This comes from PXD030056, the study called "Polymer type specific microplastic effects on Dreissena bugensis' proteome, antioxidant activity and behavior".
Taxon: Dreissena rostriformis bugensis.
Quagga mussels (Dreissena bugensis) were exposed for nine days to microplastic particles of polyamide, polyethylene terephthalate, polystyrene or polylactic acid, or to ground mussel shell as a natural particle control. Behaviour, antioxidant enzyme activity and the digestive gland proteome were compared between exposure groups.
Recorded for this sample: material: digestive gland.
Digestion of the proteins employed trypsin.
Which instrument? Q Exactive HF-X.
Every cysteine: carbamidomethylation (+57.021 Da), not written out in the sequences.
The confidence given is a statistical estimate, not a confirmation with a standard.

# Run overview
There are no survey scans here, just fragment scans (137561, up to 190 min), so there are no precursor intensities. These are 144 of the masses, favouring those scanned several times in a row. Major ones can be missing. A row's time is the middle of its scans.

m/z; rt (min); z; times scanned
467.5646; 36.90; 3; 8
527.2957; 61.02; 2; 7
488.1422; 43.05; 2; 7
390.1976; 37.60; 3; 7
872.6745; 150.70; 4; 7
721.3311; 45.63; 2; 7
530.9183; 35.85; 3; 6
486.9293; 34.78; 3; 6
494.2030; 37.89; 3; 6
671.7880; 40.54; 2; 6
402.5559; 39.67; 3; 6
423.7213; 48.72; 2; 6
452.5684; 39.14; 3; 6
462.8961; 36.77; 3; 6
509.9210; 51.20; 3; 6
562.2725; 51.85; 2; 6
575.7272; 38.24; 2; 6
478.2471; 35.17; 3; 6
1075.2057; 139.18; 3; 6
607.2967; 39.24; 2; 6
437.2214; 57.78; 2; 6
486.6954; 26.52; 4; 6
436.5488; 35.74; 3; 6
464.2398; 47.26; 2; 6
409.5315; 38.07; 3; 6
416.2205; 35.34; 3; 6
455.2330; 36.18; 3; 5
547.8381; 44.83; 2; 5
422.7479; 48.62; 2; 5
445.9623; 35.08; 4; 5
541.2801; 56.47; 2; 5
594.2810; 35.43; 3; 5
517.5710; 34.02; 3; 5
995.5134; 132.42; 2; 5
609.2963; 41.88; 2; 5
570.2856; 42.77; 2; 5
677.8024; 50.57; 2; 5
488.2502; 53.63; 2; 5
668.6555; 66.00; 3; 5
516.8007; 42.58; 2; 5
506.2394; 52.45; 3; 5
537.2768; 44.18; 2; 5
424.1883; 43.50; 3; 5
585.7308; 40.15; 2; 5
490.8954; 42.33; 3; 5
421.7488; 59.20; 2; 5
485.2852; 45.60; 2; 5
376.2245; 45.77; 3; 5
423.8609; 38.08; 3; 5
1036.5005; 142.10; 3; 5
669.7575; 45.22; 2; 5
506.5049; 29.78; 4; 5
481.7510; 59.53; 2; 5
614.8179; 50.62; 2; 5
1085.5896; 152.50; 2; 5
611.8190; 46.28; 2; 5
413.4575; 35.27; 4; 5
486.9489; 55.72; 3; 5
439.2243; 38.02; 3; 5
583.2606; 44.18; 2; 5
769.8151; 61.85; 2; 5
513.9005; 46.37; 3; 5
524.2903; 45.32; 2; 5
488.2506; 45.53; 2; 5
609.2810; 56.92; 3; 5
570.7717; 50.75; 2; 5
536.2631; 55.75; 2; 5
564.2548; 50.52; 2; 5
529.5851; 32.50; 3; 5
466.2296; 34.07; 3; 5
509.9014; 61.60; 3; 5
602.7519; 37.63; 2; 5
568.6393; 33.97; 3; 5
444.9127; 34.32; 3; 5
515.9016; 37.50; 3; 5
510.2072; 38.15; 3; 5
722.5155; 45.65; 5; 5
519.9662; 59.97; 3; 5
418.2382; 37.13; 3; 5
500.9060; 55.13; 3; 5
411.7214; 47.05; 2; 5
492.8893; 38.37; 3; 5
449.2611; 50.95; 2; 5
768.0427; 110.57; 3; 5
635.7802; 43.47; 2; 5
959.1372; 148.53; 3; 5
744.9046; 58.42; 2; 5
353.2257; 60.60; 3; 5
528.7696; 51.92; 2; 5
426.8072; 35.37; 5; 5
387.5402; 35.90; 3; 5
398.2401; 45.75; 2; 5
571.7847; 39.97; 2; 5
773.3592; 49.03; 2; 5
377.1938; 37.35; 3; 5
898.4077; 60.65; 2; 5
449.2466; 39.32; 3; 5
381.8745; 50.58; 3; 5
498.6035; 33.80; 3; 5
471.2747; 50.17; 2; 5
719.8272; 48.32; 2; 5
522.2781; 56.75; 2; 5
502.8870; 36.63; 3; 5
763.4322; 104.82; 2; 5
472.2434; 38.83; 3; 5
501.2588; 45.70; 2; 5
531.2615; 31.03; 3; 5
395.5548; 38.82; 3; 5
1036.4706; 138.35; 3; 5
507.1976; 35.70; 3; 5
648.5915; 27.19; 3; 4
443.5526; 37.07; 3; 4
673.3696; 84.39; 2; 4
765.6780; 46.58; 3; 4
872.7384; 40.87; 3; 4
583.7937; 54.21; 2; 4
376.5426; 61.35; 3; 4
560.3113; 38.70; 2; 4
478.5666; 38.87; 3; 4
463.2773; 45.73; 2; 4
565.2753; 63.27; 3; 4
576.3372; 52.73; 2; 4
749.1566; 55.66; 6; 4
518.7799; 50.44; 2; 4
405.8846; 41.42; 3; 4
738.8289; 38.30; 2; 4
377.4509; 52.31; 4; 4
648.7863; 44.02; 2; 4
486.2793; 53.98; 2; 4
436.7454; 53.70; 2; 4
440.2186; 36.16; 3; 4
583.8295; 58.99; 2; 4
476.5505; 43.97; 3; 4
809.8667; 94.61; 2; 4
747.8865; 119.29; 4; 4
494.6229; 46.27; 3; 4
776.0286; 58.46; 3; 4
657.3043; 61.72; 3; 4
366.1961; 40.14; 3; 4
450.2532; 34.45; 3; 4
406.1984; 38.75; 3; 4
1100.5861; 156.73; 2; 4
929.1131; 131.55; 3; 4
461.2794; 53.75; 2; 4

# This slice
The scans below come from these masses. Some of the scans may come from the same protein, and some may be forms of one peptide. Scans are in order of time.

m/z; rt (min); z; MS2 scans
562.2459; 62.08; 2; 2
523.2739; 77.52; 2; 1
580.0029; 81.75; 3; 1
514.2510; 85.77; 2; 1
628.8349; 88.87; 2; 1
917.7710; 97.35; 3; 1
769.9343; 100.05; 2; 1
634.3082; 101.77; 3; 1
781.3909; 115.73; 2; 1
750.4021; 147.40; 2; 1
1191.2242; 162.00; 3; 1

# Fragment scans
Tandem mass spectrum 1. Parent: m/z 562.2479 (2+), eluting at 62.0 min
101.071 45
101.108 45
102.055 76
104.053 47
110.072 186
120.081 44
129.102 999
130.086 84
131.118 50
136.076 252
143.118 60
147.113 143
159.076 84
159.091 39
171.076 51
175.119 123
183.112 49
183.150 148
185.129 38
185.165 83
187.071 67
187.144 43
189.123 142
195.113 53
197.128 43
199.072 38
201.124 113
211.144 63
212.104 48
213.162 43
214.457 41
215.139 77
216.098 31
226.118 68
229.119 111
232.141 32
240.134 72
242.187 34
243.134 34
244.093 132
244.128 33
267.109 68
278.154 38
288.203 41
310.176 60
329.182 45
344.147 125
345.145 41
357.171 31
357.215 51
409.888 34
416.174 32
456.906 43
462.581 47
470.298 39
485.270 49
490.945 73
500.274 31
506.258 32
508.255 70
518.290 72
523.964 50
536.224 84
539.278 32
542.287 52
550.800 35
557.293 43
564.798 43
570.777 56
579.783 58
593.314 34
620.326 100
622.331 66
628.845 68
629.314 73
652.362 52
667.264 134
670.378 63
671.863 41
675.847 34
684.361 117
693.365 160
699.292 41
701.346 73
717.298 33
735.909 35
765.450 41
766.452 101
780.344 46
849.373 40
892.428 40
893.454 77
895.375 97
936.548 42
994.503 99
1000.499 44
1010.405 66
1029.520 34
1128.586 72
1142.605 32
Ions assigned: 175.119: y1, 536.224: y4, 667.264: y5, 780.344: y6, 895.375: y7, 1010.405: y8, 229.119: b2, 344.147: b3, 201.124: a2, 104.053: Imm-M
Rank 1: LDDLMNSCR
Match confidence: highly likely, 90%
From: Malate dehydrogenase (DPMN_081455, A0A9D3Y841, Dreissena polymorpha)

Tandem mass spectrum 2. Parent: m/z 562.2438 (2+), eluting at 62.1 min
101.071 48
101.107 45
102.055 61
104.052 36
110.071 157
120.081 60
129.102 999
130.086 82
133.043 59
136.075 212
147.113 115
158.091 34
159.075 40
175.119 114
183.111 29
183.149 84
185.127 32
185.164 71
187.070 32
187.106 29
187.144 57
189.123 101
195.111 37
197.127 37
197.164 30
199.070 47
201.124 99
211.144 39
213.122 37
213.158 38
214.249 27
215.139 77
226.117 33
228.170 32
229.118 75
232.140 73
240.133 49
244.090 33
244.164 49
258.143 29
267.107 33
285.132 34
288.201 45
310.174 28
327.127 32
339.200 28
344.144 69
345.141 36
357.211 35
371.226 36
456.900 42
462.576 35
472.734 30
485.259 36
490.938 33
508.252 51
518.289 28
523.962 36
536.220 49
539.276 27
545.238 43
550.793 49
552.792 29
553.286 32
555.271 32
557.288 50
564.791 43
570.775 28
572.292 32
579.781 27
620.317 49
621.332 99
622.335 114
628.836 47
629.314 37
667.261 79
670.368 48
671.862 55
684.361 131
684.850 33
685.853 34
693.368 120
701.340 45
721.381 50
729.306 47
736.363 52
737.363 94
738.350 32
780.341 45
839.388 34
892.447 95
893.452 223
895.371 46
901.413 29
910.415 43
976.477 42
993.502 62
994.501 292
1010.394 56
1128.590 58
The same precursor as scan 1 and at about the same time. Shared peaks include that scan's b2, b3, y1, y4, y5, y6, y7 and y8.
Ions assigned: 175.119: y1, 536.220: y4, 667.261: y5, 780.341: y6, 895.371: y7, 1010.394: y8, 229.118: b2, 344.144: b3, 158.091: y1-NH3, 201.124: a2, 104.052: Imm-M, 133.043: Imm-C(cam)
Rank 1: LDDLMNSCR
Match confidence: highly likely, 90%
From: Malate dehydrogenase (DPMN_081455, A0A9D3Y841, Dreissena polymorpha)
Probable second peptide in the scan: KTGVDLFEGR (2+), giving 232.140: y2, 508.252: y4, 621.332: y5, 736.363: y6, 892.447: y8

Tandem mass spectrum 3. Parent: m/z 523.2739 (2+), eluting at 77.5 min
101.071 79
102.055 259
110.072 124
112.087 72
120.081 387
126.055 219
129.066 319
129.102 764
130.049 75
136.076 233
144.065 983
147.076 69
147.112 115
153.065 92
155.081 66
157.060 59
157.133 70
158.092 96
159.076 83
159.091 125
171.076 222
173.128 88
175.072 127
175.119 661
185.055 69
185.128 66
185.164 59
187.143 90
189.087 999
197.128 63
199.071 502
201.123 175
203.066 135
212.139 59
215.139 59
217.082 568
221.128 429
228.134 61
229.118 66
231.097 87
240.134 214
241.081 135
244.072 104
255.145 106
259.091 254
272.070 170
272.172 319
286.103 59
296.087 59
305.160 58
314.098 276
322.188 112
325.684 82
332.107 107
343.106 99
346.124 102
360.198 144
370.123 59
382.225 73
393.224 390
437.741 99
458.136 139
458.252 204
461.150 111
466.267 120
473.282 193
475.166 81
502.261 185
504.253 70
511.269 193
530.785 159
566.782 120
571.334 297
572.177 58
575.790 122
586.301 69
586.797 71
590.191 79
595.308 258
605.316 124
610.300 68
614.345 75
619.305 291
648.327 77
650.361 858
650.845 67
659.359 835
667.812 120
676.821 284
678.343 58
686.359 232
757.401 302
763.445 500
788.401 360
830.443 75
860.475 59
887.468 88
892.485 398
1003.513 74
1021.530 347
Ions assigned: 175.119: y1, 360.198: y3, 473.282: y4, 659.359: y5, 788.401: y6, 887.468: y7, 159.076: b2, 158.092: y1-NH3, 240.134: b3-H2O, 102.055: Imm-E, 112.087: Imm-R-NH3, 159.091: Imm-W
Rank 1: GTVEWLNAR
Match confidence: highly likely, 95%
From: PNPLA domain-containing protein (DPMN_088831, A0A9D4KVS8, Dreissena polymorpha)
Probable second peptide in the scan: DTDSEEEIKEAFR (3+), giving 217.082: b2, 322.188: y2, 332.107: b3, 393.224: y3, 650.361: y5, 763.445: y6, 892.485: y7, 1021.530: y8

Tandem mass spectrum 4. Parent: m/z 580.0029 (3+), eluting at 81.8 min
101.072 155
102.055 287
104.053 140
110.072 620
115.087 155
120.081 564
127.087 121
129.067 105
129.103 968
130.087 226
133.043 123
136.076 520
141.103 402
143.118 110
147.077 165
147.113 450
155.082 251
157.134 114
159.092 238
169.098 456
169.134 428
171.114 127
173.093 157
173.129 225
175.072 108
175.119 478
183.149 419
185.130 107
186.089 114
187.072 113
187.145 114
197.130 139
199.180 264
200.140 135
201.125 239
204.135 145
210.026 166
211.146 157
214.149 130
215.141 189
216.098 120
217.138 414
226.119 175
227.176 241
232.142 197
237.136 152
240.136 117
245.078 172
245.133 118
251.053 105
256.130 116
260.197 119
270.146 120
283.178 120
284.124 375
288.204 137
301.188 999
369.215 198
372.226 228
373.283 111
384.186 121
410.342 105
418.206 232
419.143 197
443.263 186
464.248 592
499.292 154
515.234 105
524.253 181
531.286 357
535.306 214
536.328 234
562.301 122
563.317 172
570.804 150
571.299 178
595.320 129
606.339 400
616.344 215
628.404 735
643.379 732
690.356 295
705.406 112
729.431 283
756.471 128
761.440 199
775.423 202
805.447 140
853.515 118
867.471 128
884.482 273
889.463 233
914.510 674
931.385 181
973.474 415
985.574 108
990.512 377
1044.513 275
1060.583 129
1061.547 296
Ions assigned: 147.113: y1, 204.135: y2, 301.188: y3, 372.226: y4, 443.263: y5, 643.379: y7, 756.471: y8, 853.515: y9, 563.317: y12++, 200.140: b2, 499.292: b5, 884.482: b9, 129.103: y1-H2O, 130.087: y1-NH3, 283.178: y3-H2O, 867.471: b9-NH3, 102.055: Imm-E
Rank 1: AKEAVLGTNPISLAAPGK picked at isotope +1
Match confidence: almost certain, 99%
From: Malate dehydrogenase (DPMN_081455, A0A9D3Y841, Dreissena polymorpha)

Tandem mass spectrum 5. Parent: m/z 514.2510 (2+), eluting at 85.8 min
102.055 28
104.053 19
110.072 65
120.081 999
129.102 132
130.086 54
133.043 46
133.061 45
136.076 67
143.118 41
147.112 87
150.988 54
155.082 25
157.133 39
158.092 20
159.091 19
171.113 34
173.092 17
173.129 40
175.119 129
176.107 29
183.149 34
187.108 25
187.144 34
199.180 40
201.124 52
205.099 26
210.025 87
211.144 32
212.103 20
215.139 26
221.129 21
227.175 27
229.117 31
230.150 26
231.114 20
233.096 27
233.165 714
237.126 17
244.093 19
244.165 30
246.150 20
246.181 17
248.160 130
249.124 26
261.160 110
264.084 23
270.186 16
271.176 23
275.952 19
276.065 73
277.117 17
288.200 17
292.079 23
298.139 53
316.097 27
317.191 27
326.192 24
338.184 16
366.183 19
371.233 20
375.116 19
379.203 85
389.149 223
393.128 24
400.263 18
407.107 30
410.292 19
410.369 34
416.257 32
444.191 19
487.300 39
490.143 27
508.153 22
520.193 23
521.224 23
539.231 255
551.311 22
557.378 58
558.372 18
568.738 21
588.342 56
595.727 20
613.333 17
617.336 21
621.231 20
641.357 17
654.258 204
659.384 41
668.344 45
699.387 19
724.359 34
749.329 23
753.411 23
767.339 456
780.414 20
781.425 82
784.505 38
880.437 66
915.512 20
Ions assigned: 147.112: y1, 248.160: y2, 379.203: y3, 539.231: y4, 654.258: y5, 767.339: y6, 880.437: y7, 261.160: b2, 129.102: y1-H2O, 130.086: y1-NH3, 230.150: y2-H2O, 521.224: y4-H2O, 749.329: y6-H2O, 233.165: a2, 199.180: int II-CO, 201.124: int ID-CO, 205.099: int MT-CO, 227.175: int II, 229.117: int ID, 233.096: int MT, 264.084: int CM-CO, 276.065: int DC, 292.079: int CM, 375.116: int CMT-H2O, 389.149: int IDC, 393.128: int CMT, 407.107: int DCM, 508.153: int DCMT, 520.193: int IDCM, 104.053: Imm-M, 120.081: Imm-F, 133.043: Imm-C(cam)
Rank 1: FIIDCMTK
Match confidence: almost certain, 99%
From: Malate dehydrogenase (DPMN_081455, A0A9D3Y841, Dreissena polymorpha)

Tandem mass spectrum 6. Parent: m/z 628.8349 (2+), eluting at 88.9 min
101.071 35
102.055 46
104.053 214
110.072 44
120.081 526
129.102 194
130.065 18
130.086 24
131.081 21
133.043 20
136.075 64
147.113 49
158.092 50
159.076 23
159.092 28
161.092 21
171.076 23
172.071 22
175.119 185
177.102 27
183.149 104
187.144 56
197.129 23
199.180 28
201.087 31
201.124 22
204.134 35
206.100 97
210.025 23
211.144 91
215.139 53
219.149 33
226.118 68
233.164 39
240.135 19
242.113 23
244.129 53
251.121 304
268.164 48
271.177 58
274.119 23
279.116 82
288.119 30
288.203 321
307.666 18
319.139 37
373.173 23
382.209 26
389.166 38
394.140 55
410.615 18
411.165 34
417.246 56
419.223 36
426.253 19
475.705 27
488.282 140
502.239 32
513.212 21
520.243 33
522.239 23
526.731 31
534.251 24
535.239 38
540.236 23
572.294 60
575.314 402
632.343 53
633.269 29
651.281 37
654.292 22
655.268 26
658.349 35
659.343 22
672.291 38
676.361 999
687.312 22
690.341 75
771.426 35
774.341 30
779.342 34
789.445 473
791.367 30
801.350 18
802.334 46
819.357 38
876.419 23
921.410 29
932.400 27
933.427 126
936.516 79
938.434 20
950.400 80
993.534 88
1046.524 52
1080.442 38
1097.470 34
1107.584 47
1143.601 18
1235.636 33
Ions assigned: 147.113: y1, 204.134: y2, 419.223: y4, 534.251: y5, 690.341: y7, 876.419: y8, 1046.524: y10, 572.294: y11++, 211.144: b2, 129.102: y1-H2O, 130.086: y1-NH3, 183.149: a2, 101.071: Imm-Q, 159.092: Imm-W
Rank 1: IPLGWGVDSQGK
Match confidence: highly likely, 90%
From: Malate dehydrogenase (DPMN_081455, A0A9D3Y841, Dreissena polymorpha)
Probable second peptide in the scan: MFDKEQNGFITSAELR (3+), giving 175.119: y1, 279.116: b2, 288.203: y2, 394.140: b3, 417.246: y3, 488.282: y4, 522.239: b4, 575.314: y5, 651.281: b5, 676.361: y6, 779.342: b6, 789.445: y7, 936.516: y8, 950.400: b8, 993.534: y9, 1097.470: b9, 1107.584: y10, 1235.636: y11

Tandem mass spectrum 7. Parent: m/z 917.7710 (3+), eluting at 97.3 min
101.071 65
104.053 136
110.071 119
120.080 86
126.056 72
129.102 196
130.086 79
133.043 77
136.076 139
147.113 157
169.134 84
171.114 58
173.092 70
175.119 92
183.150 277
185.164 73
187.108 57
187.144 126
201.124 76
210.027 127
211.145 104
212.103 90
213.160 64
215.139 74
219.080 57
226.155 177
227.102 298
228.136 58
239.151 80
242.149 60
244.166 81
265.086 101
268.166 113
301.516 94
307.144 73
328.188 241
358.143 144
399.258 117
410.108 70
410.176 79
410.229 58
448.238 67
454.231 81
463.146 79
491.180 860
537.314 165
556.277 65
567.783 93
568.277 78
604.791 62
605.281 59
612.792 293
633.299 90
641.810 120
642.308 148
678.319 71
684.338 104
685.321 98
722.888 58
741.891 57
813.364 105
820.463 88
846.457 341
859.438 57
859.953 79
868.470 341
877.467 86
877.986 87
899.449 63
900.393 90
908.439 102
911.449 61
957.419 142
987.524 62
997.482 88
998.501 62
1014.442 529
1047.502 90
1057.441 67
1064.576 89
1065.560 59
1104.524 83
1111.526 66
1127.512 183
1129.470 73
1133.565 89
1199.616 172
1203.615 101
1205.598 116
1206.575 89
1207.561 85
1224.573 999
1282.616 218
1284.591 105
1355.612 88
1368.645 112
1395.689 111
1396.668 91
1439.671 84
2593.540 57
Ions assigned: 147.113: y1, 454.231: y4, 813.364: y7, 1224.573: y12, 612.792: y12++, 1355.612: y13, 678.319: y13++, 219.080: b2, 463.146: b4, 556.277: b10++, 1282.616: b13, 641.810: b13++, 1395.689: b14, 129.102: y1-H2O, 130.086: y1-NH3, 1206.575: y12-H2O, 604.791: b12-NH3++, 633.299: b13-NH3++, 228.136: int GGL, 104.053: Imm-M, 136.076: Imm-Y, 642.308: b13++ isotope
Rank 1: MSDEPKPVLNGGGLMP(ox)LGGAEETSGYK picked at isotope +1
Match confidence: highly likely, 90%
From: Malate dehydrogenase (DPMN_081455, A0A9D3Y841, Dreissena polymorpha)

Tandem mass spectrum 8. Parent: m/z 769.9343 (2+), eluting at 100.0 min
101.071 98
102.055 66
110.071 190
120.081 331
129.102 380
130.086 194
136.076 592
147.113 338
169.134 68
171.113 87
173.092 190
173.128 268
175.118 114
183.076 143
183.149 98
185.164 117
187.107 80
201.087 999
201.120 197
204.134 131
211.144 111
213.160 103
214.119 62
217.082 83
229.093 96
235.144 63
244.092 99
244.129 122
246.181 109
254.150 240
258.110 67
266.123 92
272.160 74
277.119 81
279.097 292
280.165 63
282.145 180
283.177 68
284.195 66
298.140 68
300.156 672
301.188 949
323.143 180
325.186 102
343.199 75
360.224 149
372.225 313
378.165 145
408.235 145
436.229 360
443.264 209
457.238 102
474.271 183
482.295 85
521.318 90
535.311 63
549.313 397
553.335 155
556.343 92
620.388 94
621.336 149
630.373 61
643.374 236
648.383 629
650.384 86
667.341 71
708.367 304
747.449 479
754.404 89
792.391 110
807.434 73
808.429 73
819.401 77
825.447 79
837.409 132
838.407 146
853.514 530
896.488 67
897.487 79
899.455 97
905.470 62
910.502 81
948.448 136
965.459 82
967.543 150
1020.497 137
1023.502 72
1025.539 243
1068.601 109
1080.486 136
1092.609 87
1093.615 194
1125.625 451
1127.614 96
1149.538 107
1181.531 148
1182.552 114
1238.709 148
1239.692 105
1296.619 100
Ions assigned: 147.113: y1, 204.134: y2, 301.188: y3, 372.225: y4, 443.264: y5, 556.343: y6, 643.374: y7, 853.514: y9, 1068.601: y11, 1125.625: y12, 1238.709: y13, 201.087: b2, 300.156: b3, 129.102: y1-H2O, 130.086: y1-NH3, 187.107: y2-NH3, 283.177: y3-H2O, 183.076: b2-H2O, 282.145: b3-H2O, 667.341: b7-H2O, 102.055: a1, 173.092: a2, 272.160: a3, 284.195: int AVL, 325.186: int NPI, 343.199: int SLAA, 482.295: int PISLA, 553.335: int PISLAA
Rank 1: EAVLGTNPISLAAPGK picked at isotope +1
Match confidence: almost certain, 99%
From: Malate dehydrogenase (DPMN_081455, A0A9D3Y841, Dreissena polymorpha)

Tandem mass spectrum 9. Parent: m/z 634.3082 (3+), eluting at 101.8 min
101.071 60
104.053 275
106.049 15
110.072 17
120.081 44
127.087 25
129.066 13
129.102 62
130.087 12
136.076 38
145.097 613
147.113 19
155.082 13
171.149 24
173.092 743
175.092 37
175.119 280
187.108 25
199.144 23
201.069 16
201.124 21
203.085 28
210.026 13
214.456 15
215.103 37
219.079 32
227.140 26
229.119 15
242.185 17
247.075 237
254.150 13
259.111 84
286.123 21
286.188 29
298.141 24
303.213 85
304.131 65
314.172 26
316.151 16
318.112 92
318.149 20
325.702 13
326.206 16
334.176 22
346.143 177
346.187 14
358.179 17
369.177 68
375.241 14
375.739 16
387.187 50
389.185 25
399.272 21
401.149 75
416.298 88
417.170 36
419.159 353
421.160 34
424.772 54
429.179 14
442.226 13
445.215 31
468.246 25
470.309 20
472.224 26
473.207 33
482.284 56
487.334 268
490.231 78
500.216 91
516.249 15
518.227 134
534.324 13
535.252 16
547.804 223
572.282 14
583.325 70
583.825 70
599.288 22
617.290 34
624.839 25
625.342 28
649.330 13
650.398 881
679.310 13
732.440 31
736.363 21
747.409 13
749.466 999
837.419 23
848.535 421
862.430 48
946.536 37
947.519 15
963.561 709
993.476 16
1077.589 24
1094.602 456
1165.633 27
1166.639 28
Ions assigned: 147.113: y1, 649.330: y6, 736.363: y7, 837.419: y8, 535.252: b5, 747.409: b7, 862.430: b8, 993.476: b9, 129.102: y1-H2O, 130.087: y1-NH3, 187.108: y2-NH3, 518.227: b5-NH3, 617.290: b6-NH3, 104.053: Imm-M, 120.081: Imm-F
Rank 1: KGDSFVLDMATSTCALGK
Match confidence: highly likely, 90%
From: Malate dehydrogenase (DPMN_081455, A0A9D3Y841, Dreissena polymorpha)

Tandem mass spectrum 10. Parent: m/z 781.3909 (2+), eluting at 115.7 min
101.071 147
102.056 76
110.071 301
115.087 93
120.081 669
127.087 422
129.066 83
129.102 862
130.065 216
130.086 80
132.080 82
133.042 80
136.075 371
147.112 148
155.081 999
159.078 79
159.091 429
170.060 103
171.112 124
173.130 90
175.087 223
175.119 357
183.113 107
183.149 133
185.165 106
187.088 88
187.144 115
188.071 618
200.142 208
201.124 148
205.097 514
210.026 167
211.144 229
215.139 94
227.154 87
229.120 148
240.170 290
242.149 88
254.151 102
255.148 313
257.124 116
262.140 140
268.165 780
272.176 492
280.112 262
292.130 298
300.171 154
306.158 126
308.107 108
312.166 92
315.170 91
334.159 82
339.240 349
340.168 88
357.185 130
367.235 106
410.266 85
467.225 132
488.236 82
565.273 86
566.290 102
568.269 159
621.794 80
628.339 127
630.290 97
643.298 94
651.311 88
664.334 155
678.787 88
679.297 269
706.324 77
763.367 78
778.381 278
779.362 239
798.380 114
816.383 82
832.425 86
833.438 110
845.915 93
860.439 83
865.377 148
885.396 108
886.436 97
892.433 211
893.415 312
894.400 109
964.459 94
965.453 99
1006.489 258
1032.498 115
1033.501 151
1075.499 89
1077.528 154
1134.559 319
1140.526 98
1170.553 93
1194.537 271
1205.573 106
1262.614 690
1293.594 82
Ions assigned: 175.119: y1, 565.273: y4, 664.334: y5, 778.381: y6, 893.415: y7, 1006.489: y8, 1077.528: y9, 1134.559: y10, 1205.573: y11, 1262.614: y12, 300.171: b2, 357.185: b3, 272.176: a2, 242.149: int LGA, 257.124: int GAGA, 102.056: Imm-E, 120.081: Imm-F, 159.091: Imm-W
Rank 1: WLGAGALDNVNEFR
Match confidence: almost certain, 99%
From: PNPLA domain-containing protein (DPMN_088831, A0A9D4KVS8, Dreissena polymorpha)

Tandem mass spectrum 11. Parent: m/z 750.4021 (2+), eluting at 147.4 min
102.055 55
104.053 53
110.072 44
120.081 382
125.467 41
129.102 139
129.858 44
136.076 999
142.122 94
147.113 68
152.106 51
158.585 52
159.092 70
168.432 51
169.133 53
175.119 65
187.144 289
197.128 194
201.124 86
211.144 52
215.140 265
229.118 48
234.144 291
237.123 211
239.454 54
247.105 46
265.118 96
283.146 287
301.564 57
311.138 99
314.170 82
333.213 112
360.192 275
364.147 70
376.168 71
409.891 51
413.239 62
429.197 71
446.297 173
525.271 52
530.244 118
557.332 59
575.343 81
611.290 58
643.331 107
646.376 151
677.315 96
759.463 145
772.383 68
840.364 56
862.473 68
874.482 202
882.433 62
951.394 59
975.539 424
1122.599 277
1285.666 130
Ions assigned: 147.113: y1, 234.144: y2, 333.213: y3, 446.297: y4, 575.343: y5, 646.376: y6, 759.463: y7, 874.482: y8, 975.539: y9, 1122.599: y10, 1285.666: y11, 643.331: y11++, 215.140: b2, 525.271: b4, 129.102: y1-H2O, 557.332: y5-H2O, 197.128: b2-H2O, 360.192: b3-H2O, 187.144: a2, 201.124: int DL-CO, 229.118: int DL, 237.123: int TY-CO, 247.105: int TY-H2O, 265.118: int TY, 283.146: int YF-CO, 311.138: int YF, 314.170: int LAE, 413.239: int AELV, 429.197: int DLAE, 102.055: Imm-E, 120.081: Imm-F, 136.076: Imm-Y
Rank 1: LTYFTDLAELVSK
Match confidence: almost certain, 99%
From: PNPLA domain-containing protein (DPMN_088831, A0A9D4KVS8, Dreissena polymorpha)

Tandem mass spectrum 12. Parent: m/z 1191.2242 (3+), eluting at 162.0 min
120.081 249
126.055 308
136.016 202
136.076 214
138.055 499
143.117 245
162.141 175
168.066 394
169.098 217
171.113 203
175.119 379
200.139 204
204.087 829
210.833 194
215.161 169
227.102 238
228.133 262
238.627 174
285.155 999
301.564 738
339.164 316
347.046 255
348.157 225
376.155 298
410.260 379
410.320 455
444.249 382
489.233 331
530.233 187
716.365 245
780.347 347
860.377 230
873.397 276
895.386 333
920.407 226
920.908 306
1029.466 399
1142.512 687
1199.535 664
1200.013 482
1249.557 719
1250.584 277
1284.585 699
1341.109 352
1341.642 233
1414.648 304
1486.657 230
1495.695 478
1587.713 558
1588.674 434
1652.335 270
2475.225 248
Relative to scan 1, this peptide measures about 2448.17 Da heavier. The peaks in common include scan 1's y1, y6 and y7.
Ions assigned: 175.119: y1, 780.347: y6, 895.386: y7, 920.407: y16++, 1029.466: y18++, 1142.512: y20++, 1200.013: y21++, 1249.557: y22++, 1341.642: y24++, 1587.713: y28++, 171.113: b2, 285.155: b3, 1486.657: y26-NH3++, 873.397: b8-NH3, 143.117: a2, 348.157: int EAF, 120.081: Imm-F, 920.908: y16++ isotope
Rank 1: VANLGQCFIAVDPEAFGPGFSDRLDDLMNSCR
Match confidence: highly likely, 90%
From: Malate dehydrogenase (DPMN_081455, A0A9D3Y841, Dreissena polymorpha)

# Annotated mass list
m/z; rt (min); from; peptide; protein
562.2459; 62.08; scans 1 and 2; LDDLMNSCR; Malate dehydrogenase (A0A9D3Y841)
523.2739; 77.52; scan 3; GTVEWLNAR; PNPLA domain-containing protein (A0A9D4KVS8)
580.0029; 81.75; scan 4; AKEAVLGTNPISLAAPGK picked at isotope +1; Malate dehydrogenase (A0A9D3Y841)
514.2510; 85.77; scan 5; FIIDCMTK; Malate dehydrogenase (A0A9D3Y841)
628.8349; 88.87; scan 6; IPLGWGVDSQGK; Malate dehydrogenase (A0A9D3Y841)
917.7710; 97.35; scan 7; MSDEPKPVLNGGGLMP(ox)LGGAEETSGYK picked at isotope +1; Malate dehydrogenase (A0A9D3Y841)
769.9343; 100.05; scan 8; EAVLGTNPISLAAPGK picked at isotope +1; Malate dehydrogenase (A0A9D3Y841)
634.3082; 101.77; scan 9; KGDSFVLDMATSTCALGK; Malate dehydrogenase (A0A9D3Y841)
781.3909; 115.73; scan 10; WLGAGALDNVNEFR; PNPLA domain-containing protein (A0A9D4KVS8)
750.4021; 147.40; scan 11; LTYFTDLAELVSK; PNPLA domain-containing protein (A0A9D4KVS8)
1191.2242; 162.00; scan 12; VANLGQCFIAVDPEAFGPGFSDRLDDLMNSCR; Malate dehydrogenase (A0A9D3Y841)

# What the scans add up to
- Scans 1, 2, 4, 5, 6, 7, 8, 9 and 12: 8 peptides of Malate dehydrogenase (DPMN_081455, A0A9D3Y841, Dreissena polymorpha). These scans cover residues 37-44, 175-210, 221-259 and 292-323 of its 379 residues.
- Scans 3, 10 and 11: 3 peptides of PNPLA domain-containing protein (DPMN_088831, A0A9D4KVS8, Dreissena polymorpha). These scans cover residues 55-68, 148-156 and 521-533 of its 662 residues.